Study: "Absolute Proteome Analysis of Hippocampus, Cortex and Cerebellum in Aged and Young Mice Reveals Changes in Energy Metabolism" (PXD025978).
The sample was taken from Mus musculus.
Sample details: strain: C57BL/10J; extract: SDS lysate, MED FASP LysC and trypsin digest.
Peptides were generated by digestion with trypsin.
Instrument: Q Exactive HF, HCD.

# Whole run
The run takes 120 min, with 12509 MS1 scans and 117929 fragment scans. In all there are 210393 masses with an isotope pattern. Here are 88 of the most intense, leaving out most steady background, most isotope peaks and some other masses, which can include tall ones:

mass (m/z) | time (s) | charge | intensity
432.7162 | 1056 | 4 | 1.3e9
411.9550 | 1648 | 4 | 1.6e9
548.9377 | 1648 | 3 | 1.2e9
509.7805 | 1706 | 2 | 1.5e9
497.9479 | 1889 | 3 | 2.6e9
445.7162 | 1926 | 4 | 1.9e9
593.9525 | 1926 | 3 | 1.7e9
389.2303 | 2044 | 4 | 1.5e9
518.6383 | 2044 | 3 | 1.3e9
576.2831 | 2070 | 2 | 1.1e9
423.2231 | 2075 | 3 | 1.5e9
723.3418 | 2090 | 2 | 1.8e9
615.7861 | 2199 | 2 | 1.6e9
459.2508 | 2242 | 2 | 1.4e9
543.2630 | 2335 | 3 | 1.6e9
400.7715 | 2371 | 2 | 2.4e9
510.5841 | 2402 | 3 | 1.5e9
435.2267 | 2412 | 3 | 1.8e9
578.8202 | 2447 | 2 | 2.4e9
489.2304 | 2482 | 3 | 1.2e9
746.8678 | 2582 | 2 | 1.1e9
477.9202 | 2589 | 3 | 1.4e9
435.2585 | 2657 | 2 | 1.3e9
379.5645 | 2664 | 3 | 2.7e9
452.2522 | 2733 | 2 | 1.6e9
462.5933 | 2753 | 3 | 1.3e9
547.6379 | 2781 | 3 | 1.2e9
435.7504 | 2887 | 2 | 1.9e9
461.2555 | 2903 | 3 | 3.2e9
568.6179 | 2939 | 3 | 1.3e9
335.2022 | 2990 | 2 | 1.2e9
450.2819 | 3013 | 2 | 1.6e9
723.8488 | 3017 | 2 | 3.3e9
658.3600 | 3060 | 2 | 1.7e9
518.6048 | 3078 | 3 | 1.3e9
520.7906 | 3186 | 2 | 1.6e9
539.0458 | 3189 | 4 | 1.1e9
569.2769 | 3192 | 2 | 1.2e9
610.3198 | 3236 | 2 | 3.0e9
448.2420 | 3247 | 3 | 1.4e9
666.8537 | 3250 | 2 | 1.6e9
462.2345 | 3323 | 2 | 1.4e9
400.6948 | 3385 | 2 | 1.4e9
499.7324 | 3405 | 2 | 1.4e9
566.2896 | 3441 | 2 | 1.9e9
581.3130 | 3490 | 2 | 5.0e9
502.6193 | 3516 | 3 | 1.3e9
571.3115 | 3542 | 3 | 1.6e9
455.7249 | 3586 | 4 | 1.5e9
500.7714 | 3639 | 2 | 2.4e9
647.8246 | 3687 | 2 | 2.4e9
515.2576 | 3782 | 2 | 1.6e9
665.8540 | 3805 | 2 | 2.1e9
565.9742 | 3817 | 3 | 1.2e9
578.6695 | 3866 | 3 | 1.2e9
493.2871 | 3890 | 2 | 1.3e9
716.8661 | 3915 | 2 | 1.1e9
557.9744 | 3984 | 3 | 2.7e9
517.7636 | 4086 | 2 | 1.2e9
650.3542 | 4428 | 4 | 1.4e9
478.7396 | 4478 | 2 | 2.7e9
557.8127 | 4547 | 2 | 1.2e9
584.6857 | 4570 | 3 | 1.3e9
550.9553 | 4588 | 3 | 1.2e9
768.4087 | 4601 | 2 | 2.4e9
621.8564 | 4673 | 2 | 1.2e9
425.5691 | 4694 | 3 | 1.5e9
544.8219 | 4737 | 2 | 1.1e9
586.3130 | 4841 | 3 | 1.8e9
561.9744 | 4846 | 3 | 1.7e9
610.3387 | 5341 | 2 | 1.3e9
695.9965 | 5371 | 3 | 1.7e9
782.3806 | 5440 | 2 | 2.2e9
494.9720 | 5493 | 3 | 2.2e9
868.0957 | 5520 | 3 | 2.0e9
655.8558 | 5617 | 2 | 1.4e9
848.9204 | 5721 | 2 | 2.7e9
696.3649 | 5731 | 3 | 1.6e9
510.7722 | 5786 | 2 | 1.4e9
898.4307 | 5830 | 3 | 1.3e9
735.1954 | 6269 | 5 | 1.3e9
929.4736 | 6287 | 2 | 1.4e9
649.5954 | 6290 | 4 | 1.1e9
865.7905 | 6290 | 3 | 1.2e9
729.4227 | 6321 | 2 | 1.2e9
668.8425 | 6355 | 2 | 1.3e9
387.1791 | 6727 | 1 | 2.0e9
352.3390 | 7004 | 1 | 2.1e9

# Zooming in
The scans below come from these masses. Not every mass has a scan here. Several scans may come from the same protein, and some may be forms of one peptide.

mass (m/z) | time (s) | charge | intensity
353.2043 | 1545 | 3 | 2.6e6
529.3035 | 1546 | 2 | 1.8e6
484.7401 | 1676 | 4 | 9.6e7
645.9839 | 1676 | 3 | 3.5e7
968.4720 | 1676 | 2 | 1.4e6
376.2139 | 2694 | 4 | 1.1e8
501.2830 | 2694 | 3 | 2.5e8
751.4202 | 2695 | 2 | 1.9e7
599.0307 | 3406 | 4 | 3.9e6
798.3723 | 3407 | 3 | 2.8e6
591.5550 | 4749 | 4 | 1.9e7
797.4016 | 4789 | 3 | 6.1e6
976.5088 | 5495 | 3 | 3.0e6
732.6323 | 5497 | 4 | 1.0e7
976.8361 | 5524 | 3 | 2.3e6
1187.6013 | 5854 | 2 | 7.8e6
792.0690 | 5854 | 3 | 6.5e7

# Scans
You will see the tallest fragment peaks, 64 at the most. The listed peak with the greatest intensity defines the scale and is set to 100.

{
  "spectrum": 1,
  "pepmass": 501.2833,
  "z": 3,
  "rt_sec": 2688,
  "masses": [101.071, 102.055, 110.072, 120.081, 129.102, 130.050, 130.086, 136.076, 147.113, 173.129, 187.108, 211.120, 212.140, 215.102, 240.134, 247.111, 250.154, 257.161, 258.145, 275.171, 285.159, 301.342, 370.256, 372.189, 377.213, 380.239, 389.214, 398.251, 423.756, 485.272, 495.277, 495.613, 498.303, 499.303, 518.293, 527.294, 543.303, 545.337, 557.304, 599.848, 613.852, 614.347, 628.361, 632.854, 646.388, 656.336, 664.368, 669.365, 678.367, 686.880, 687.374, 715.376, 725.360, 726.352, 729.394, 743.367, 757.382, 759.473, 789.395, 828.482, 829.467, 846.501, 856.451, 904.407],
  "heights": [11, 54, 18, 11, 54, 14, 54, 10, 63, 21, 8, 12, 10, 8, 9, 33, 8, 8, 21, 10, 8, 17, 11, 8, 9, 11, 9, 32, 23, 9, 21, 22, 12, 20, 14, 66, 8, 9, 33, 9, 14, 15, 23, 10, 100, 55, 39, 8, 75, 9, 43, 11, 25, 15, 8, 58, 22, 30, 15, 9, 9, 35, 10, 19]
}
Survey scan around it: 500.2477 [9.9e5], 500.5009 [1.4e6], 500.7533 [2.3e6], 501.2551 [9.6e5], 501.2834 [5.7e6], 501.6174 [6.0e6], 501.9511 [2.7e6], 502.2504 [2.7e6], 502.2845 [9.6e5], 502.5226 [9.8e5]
Proposed peptide: ARGLEESITRLEK [0.99]
Source protein: Paralemmin-1 (Palm, Q9Z0P4)
Fragment annotation:
646.388 → y5
678.367 → b12++
527.294 → b5
147.113 → y1
743.367 → b7
656.336 → b6
102.055 → imm. E
130.086 → y1-NH3
129.102 → y1-H2O
846.501 → y7
557.304 → b10++
398.251 → b4
759.473 → y6
725.360 → b7-H2O
423.756 → y7++
495.613 → precursor-H2O+++ 13C
495.277 → precursor-H2O+++
258.145 → y2-H2O
613.852 → b11++
211.120 → b2-NH3
370.256 → a4
380.239 → y6++
715.376 → a7
856.451 → b8
545.337 → y4
669.365 → b12-H2O++
372.189 → b7++

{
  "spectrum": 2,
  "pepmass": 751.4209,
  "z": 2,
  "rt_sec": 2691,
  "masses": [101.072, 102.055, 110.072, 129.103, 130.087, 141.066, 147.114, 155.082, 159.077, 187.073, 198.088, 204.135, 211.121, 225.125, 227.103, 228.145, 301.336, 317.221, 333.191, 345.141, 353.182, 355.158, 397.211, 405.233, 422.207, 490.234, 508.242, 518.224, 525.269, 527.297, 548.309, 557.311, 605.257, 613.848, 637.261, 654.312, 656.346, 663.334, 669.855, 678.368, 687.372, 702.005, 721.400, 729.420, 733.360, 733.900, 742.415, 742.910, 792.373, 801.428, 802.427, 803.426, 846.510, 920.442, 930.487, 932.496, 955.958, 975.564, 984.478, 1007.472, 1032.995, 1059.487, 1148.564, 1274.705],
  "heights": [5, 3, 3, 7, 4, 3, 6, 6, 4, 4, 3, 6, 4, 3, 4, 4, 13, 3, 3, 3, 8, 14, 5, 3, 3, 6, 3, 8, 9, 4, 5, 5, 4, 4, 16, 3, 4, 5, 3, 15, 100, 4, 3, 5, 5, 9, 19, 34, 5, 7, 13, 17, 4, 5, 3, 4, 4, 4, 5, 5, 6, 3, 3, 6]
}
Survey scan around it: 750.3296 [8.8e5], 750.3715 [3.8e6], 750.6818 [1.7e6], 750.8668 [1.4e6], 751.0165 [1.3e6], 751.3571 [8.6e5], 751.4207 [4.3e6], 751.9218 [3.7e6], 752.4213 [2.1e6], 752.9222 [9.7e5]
The same neutral mass as scan 1, in a different charge state and at about the same time. Shared peaks include scan 1's b5, b6, b10++, b11++, b12++, y1 and y7.
Proposed peptide: ARGLEESITRLEK [0.99]
Source protein: Paralemmin-1 (Palm, Q9Z0P4)
Fragment annotation:
742.910 → precursor-NH3++
742.415 → precursor-H2O++
678.368 → b12++
129.103 → y1-H2O
147.114 → y1
1274.705 → y11
548.309 → b10-H2O++
557.311 → b10++
656.346 → b6
975.564 → y8
846.510 → y7
211.121 → b2-NH3
613.848 → b11++
130.087 → y1-NH3
527.297 → b5
228.145 → b2
669.855 → b12-NH3++
102.055 → imm. E

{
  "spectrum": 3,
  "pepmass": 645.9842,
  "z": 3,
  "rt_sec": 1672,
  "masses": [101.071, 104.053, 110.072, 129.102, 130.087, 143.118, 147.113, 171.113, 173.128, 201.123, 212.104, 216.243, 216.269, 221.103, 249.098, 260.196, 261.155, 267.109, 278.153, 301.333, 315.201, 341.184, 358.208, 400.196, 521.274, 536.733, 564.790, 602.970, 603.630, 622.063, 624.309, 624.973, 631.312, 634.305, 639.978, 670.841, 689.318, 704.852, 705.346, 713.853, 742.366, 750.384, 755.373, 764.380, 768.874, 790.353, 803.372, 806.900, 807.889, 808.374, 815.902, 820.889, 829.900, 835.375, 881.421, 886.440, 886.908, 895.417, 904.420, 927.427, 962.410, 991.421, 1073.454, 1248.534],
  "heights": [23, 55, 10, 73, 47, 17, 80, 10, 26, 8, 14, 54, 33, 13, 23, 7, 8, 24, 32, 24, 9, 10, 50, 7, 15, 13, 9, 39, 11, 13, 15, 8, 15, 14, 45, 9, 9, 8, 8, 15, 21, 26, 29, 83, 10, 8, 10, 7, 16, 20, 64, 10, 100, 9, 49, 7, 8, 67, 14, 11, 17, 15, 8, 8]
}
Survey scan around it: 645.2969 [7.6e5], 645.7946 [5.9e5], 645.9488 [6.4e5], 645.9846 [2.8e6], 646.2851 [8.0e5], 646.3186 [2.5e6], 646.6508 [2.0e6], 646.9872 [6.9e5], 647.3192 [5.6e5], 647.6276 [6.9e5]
Proposed peptide: ENRTSTPVRSPGGSTMMK [0.90]
Source protein: Paralemmin-1 (Palm, Q9Z0P4)
Fragment annotation:
829.900 → b16++
764.380 → b15++
147.113 → y1
129.102 → y1-H2O
895.417 → y9
104.053 → imm. M
130.087 → y1-NH3
639.978 → precursor-H2O+++
602.970 → y17+++
278.153 → y2
755.373 → b15-H2O++
808.374 → y8
713.853 → b14++
624.309 → y12++
521.274 → b9++
212.104 → internal PGG
820.889 → b16-H2O++
768.874 → y15++
564.790 → b10++
689.318 → b6
705.346 → b14-NH3++
886.908 → b17-NH3++
790.353 → y8-H2O
704.852 → b14-H2O++
400.196 → b3

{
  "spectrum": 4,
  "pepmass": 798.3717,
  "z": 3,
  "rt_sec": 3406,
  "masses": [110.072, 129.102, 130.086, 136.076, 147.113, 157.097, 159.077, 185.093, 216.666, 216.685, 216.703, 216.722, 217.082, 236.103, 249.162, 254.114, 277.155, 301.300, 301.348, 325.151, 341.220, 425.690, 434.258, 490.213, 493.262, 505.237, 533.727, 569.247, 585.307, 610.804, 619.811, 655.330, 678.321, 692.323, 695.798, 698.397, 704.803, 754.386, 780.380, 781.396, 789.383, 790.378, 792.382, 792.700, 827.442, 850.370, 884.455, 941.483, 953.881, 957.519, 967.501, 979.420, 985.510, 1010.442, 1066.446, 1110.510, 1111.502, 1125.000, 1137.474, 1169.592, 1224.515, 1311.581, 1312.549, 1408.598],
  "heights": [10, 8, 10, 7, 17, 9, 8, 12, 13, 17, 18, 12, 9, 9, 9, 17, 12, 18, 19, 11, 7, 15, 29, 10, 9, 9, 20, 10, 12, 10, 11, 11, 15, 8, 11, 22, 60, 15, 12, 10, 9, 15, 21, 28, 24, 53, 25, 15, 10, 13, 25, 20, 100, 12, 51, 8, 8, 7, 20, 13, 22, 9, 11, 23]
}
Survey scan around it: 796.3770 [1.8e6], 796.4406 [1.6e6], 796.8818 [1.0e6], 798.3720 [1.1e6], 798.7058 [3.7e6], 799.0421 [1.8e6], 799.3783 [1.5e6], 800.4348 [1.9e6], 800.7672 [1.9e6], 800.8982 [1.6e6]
Proposed peptide: ERWLLEGTPSSASEGDEDMRK [0.99]
Source protein: Paralemmin-1 (Palm, Q9Z0P4)
Fragment annotation:
985.510 → b8
704.803 → y13++
850.370 → y7
1066.446 → y9
434.258 → y3
792.700 → precursor-NH3+++
967.501 → b8-H2O
884.455 → b7
827.442 → b6
1408.598 → y13
698.397 → b5
1224.515 → y11
979.420 → y8
533.727 → y9++
1137.474 → y10
147.113 → y1
678.321 → y5
425.690 → y7++
1169.592 → b10
957.519 → a8
185.093 → internal PS
585.307 → b4
655.330 → b12-H2O++
619.811 → b11-H2O++
695.798 → y13-H2O++
490.213 → y8++
569.247 → y10++
130.086 → y1-NH3
157.097 → internal PS-CO
493.262 → b8++
217.082 → internal SE
159.077 → internal GT
129.102 → y1-H2O

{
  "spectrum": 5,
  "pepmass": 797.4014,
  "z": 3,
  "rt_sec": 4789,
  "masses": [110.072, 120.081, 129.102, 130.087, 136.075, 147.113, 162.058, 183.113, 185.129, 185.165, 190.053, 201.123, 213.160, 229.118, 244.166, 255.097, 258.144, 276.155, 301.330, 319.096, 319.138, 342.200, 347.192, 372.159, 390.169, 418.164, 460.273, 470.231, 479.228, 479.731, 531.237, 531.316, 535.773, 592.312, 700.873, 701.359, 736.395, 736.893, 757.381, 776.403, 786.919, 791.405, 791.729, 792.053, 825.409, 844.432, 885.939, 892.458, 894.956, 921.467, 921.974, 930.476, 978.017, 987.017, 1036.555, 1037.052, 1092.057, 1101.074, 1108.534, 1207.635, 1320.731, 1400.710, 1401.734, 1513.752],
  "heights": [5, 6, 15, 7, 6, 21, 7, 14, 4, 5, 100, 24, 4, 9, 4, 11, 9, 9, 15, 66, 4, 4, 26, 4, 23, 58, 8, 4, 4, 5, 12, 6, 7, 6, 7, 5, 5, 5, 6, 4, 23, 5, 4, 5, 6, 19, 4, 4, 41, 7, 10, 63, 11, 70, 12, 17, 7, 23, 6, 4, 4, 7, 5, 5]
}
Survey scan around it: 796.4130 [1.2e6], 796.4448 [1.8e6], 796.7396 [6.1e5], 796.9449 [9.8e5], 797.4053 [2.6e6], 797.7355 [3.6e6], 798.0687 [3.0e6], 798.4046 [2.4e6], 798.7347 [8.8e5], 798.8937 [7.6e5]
Proposed peptide: (ac)-M(ox)EVLATDTASQQERLQAIAEK [0.99]
Source protein: Paralemmin-1 (Palm, Q9Z0P4)
Fragment annotation:
190.053 → b1
987.017 → y18++
319.096 → b2
930.476 → y17++
418.164 → b3
894.956 → y16++
347.192 → y3
201.123 → internal EV-CO
390.169 → a3
786.919 → y14++
1101.074 → y20++
147.113 → y1
844.432 → y15++
1037.052 → y19++ 13C
129.102 → y1-H2O
1036.555 → y19++
255.097 → b2-CH4SO
978.017 → y18-H2O++
921.974 → y17-H2O++ 13C
229.118 → internal EV
276.155 → y2
258.144 → y2-H2O
460.273 → y4
130.087 → y1-NH3
921.467 → y17-H2O++
700.873 → y12++
1092.057 → y20-H2O++
162.058 → a1
531.316 → y5
185.165 → internal VL-CO
736.893 → y13++ 13C
736.395 → y13++
342.200 → internal EVL
791.729 → precursor-NH3+++
185.129 → internal LA
213.160 → internal VL

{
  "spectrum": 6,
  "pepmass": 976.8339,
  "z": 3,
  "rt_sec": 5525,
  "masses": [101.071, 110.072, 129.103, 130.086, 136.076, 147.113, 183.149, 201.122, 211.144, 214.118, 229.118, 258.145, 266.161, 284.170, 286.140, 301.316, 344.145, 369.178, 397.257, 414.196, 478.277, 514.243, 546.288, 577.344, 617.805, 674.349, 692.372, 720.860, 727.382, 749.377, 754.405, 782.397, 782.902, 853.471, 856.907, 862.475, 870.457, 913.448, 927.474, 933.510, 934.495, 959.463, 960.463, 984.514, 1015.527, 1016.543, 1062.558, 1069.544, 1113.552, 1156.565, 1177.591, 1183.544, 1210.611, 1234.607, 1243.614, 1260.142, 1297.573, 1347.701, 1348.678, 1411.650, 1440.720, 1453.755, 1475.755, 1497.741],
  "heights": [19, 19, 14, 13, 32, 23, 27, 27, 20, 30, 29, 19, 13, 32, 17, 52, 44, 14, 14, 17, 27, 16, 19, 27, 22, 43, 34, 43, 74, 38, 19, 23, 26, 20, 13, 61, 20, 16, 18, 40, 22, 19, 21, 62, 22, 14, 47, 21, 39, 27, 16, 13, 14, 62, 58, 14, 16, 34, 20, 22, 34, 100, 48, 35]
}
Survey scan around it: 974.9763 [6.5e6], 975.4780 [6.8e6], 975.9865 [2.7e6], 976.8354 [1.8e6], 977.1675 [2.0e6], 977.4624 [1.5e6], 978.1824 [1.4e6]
Proposed peptide: AVVHAVDGIAEN(deam)GIQPLSSSEVDELIHK [0.98]
Source protein: a variant or close relative of Paralemmin-1 (Palm, Q9Z0P4)
Fragment annotation:
1453.755 → y13
727.382 → y13++
1234.607 → b13
862.475 → b9
1243.614 → y11
1475.755 → b15
1062.558 → b11
344.145 → internal EVD
674.349 → b14++
933.510 → b10
1347.701 → b14
692.372 → b7
284.170 → y2
229.118 → internal EV
1156.565 → y10
183.149 → internal PL-CO
201.122 → internal LS
577.344 → b6
478.277 → b5
782.902 → y14-NH3++
782.397 → y14-H2O++
147.113 → y1
617.805 → b13++
1069.544 → y9
853.471 → y7
211.144 → internal PL
101.071 → imm. Q
754.405 → y6
110.072 → imm. H
414.196 → internal N(deam)GIQ
286.140 → internal AVD
1177.591 → b12
129.103 → y1-H2O
397.257 → y3
130.086 → y1-NH3
266.161 → y2-H2O

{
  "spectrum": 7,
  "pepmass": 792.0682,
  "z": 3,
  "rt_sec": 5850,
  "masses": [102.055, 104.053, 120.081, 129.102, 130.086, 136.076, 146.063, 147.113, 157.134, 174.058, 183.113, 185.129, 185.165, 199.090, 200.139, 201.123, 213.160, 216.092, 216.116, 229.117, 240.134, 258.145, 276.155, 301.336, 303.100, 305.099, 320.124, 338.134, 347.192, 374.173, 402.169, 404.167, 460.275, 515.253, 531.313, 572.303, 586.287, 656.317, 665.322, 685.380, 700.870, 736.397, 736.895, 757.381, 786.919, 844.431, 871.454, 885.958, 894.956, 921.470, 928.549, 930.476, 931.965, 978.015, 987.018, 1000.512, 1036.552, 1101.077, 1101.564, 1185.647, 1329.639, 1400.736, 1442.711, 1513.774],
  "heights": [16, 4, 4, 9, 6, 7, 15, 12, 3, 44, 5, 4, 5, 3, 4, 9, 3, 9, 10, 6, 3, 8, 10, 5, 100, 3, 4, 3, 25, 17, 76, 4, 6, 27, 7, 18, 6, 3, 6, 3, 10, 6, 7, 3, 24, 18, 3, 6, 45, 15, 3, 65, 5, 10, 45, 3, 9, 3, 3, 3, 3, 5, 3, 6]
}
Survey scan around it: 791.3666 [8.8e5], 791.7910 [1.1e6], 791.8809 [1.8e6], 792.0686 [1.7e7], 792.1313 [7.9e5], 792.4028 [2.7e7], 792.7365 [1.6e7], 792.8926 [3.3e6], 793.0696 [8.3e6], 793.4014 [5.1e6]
Compared with scan 5, this peptide measures about 16.00 Da lighter. The peaks in common include that scan's y13++, y14++, y15++, y16++, y17++, y18++, y19++ and y20++. Shifted by that mass: scan 5's b1 to 174.058, b2 to 303.100, b3 to 402.169.
Proposed peptide: (ac)-MEVLATDTASQQERLQAIAEK [0.99]
Source protein: Paralemmin-1 (Palm, Q9Z0P4)
Fragment annotation:
303.100 → b2
402.169 → b3
930.476 → y17++
987.018 → y18++
894.956 → y16++
174.058 → b1
515.253 → b4
347.192 → y3
786.919 → y14++
844.431 → y15++
374.173 → a3
102.055 → imm. E
146.063 → a1
921.470 → y17-H2O++
147.113 → y1
276.155 → y2
978.015 → y18-H2O++
129.102 → y1-H2O
201.123 → internal EV-CO
1036.552 → y19++
258.145 → y2-H2O
531.313 → y5
736.895 → y13++ 13C
586.287 → b5
460.275 → y4
130.086 → y1-NH3
736.397 → y13++
229.117 → internal EV
885.958 → y16-H2O++
1400.736 → y12
185.165 → internal VL-CO
104.053 → imm. M
185.129 → internal LA
213.160 → internal VL
1185.647 → y10
157.134 → internal LA-CO
1101.077 → y20++
928.549 → y8

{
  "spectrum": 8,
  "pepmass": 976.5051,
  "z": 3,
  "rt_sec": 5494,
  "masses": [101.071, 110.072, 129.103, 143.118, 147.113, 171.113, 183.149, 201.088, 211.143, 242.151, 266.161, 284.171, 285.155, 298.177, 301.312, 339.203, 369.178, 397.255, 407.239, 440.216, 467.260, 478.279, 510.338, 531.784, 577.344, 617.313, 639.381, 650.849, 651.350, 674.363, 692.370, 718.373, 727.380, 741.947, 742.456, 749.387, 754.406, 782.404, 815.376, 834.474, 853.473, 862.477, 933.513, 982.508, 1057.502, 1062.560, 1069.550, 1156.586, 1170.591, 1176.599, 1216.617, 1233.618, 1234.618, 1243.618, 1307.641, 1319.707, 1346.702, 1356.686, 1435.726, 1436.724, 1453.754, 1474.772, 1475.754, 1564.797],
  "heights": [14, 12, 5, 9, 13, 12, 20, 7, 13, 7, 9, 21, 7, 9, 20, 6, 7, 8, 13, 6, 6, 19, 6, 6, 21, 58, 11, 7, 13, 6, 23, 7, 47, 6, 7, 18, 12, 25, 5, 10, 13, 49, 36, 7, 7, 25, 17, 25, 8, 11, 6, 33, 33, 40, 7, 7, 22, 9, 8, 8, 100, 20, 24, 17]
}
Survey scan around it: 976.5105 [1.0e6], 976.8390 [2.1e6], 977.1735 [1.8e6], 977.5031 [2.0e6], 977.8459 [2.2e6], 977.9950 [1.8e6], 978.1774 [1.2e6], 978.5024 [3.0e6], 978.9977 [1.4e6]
Relative to scan 6, the neutral mass is about 0.99 Da lighter. Recurring here: that scan's y3, y6, y7, y9, y10, y11, y13 and y13++. Shifted by that mass, divided by the ion's charge: that scan's b12 to 1176.599, b13 to 1233.618, b13++ to 617.313, b14 to 1346.702, b15 to 1474.772.
Proposed peptide: AVVHAVDGIAENGIQPLSSSEVDELIHK [0.99]
Source protein: a variant or close relative of Paralemmin-1 (Palm, Q9Z0P4)
Fragment annotation:
1453.754 → y13
617.313 → b13++
862.477 → b9
727.380 → y13++
1243.618 → y11
933.513 → b10
1234.618 → b13 13C
1233.618 → b13
782.404 → y14-H2O++
1062.560 → b11
1156.586 → y10
692.370 → b7
1346.702 → b14
577.344 → b6
284.171 → y2
183.149 → internal PL-CO
1474.772 → b15
478.279 → b5
749.387 → b8
1069.550 → y9
101.071 → imm. Q
147.113 → y1
211.143 → internal PL
853.473 → y7
407.239 → b4
171.113 → b2
754.406 → y6
110.072 → imm. H
639.381 → y5
1176.599 → b12
298.177 → internal PLS
1356.686 → y12
266.161 → y2-H2O
143.118 → a2
1436.724 → y13-NH3
1435.726 → y13-H2O
397.255 → y3
285.155 → internal NGI
201.088 → internal AE
718.373 → y13-H2O++
242.151 → internal IQ
531.784 → b11++
339.203 → internal IQP
510.338 → y4
674.363 → b7-H2O
467.260 → b10++
129.103 → y1-H2O

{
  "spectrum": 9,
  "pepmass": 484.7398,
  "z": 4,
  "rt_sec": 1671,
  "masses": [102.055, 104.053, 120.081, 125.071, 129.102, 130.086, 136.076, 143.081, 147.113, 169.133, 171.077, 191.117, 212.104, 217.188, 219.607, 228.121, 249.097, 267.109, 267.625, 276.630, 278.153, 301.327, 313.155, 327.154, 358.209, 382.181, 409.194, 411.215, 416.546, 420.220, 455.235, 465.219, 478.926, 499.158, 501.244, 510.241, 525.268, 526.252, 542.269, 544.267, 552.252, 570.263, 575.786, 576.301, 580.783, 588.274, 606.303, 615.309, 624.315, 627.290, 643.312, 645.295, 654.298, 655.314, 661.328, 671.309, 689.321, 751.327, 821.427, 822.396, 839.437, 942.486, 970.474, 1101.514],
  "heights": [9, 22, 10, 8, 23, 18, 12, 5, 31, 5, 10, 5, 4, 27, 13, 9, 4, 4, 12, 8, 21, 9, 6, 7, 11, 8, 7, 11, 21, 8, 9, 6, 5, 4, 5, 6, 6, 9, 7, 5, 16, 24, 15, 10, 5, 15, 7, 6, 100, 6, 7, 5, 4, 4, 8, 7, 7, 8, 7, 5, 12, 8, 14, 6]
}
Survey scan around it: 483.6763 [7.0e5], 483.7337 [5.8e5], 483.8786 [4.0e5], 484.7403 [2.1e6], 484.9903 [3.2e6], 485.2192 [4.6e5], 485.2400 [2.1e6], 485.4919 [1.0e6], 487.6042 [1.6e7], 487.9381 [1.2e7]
The same neutral mass as scan 3, at another charge and at about the same time. Shared peaks include that scan's b6, y1, y2 and y12++.
Proposed peptide: ENRTSTPVRSPGGSTMMK [0.99]
Source protein: Paralemmin-1 (Palm, Q9Z0P4)
Fragment annotation:
624.315 → y12++
147.113 → y1
570.263 → b5-H2O
129.102 → y1-H2O
104.053 → imm. M
416.546 → y12+++
278.153 → y2
130.086 → y1-NH3
575.786 → y11++
588.274 → b5
102.055 → a1
526.252 → y10++
661.328 → b13-H2O++
382.181 → b3-H2O
409.194 → y3
671.309 → b6-H2O
689.321 → b6
615.309 → y12-H2O++
510.241 → y4
501.244 → b4
212.104 → internal PGG
654.298 → y6

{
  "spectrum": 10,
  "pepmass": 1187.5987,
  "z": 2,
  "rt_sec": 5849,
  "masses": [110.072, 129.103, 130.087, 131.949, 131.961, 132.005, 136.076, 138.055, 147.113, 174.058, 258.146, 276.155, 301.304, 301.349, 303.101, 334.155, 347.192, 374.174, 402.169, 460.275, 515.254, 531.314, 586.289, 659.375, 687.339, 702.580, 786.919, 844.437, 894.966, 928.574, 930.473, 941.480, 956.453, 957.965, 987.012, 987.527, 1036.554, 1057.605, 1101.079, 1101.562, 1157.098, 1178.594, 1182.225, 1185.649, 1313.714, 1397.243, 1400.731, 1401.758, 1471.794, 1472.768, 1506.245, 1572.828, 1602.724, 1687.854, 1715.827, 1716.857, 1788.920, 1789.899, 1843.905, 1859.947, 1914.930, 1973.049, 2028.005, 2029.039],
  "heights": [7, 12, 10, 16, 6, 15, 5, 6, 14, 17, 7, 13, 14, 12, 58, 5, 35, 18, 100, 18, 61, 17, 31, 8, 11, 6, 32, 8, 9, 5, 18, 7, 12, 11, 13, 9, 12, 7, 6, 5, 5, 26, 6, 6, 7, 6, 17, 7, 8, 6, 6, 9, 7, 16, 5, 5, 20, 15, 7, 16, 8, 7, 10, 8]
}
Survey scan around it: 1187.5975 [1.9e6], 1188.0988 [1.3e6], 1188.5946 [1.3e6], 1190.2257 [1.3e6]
Same neutral mass as scan 7, in a different charge state and at about the same time. Shared peaks include that scan's y12, y14++, y15++, y16++, y17++, y18++, y19++ and y20++.
Proposed peptide: (ac)-MEVLATDTASQQERLQAIAEK [0.99]
Source protein: Paralemmin-1 (Palm, Q9Z0P4)
Fragment annotation:
402.169 → b3
515.254 → b4
303.101 → b2
347.192 → y3
786.919 → y14++
586.289 → b5
1178.594 → precursor-H2O++
1788.920 → y16
374.174 → a3
930.473 → y17++
460.275 → y4
174.058 → b1
531.314 → y5
1400.731 → y12
1859.947 → y17
1687.854 → y15
147.113 → y1
276.155 → y2
987.012 → y18++
129.103 → y1-H2O
1036.554 → y19++
956.453 → b9-H2O
687.339 → b6
957.965 → b17++
130.087 → y1-NH3
2028.005 → b18
894.966 → y16++
1572.828 → y14
844.437 → y15++
659.375 → y6
1914.930 → b17
1471.794 → y13
1313.714 → y11
1057.605 → y9
258.146 → y2-H2O
1843.905 → b16
1602.724 → b14
1973.049 → y18
1185.649 → y10
1101.079 → y20++
1715.827 → b15
928.574 → y8

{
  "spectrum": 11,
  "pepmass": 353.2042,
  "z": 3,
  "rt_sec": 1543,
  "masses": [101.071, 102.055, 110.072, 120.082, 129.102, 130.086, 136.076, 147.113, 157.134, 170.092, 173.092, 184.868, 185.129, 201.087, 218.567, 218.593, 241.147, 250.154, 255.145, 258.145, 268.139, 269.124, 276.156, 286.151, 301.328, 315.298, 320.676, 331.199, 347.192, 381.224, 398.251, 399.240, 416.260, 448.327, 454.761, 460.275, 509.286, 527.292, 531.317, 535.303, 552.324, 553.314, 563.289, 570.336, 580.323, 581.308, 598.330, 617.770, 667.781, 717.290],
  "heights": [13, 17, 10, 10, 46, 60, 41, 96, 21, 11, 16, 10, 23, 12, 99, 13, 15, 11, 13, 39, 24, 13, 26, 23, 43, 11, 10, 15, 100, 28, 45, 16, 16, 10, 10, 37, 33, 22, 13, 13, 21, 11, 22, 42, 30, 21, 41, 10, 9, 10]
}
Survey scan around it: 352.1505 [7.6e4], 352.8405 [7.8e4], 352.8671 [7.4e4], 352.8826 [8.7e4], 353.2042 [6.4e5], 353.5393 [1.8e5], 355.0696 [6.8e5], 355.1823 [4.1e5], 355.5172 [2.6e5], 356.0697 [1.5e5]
Against scan 7, the neutral mass is about 1316.59 Da lighter. The peaks in common include scan 7's y1, y2, y3, y4 and y5.
Proposed peptide: ERLQAIAEK [0.99]
Source protein: Paralemmin-1 (Palm, Q9Z0P4) (or a close relative)
Fragment annotation:
347.192 → y3
147.113 → y1
130.086 → y1-NH3
129.102 → y1-H2O
398.251 → internal RLQ
570.336 → a5
598.330 → b5
258.145 → y2-H2O
460.275 → y4
509.286 → b4-H2O
580.323 → b5-H2O
381.224 → b3-H2O
276.156 → y2
268.139 → b2-H2O
286.151 → b2
185.129 → internal AI
527.292 → b4
581.308 → b5-NH3
157.134 → internal AI-CO
102.055 → a1
399.240 → b3
173.092 → internal AE-CO
269.124 → b2-NH3
255.145 → b4-H2O++
531.317 → y5
101.071 → imm. Q
201.087 → internal AE

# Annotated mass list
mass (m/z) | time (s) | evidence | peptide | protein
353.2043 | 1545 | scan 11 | ERLQAIAEK | Palm (or a close relative)
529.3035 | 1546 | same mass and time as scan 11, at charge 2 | ERLQAIAEK | Palm (or a close relative)
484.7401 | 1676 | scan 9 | ENRTSTPVRSPGGSTMMK | Palm
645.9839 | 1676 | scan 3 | ENRTSTPVRSPGGSTMMK | Palm
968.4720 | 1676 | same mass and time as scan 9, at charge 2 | ENRTSTPVRSPGGSTMMK | Palm
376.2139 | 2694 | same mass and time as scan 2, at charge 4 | ARGLEESITRLEK | Palm
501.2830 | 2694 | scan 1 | ARGLEESITRLEK | Palm
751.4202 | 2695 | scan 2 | ARGLEESITRLEK | Palm
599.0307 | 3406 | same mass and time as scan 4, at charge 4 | ERWLLEGTPSSASEGDEDMRK | Palm
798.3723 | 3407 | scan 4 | ERWLLEGTPSSASEGDEDMRK | Palm
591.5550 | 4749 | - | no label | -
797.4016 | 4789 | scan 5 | (ac)-M(ox)EVLATDTASQQERLQAIAEK | Palm
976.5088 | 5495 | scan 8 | AVVHAVDGIAENGIQPLSSSEVDELIHK | a variant or close relative of Palm
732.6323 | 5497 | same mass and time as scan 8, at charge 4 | AVVHAVDGIAENGIQPLSSSEVDELIHK | a variant or close relative of Palm
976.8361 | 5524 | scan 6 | AVVHAVDGIAEN(deam)GIQPLSSSEVDELIHK | a variant or close relative of Palm
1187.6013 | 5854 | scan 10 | (ac)-MEVLATDTASQQERLQAIAEK | Palm
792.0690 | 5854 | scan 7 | (ac)-MEVLATDTASQQERLQAIAEK | Palm

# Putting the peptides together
- Scans 1, 2, 3, 4, 5, 6, 7, 8, 9, 10 and 11: 6 peptides of Paralemmin-1 (Palm, Q9Z0P4) or of its close relatives.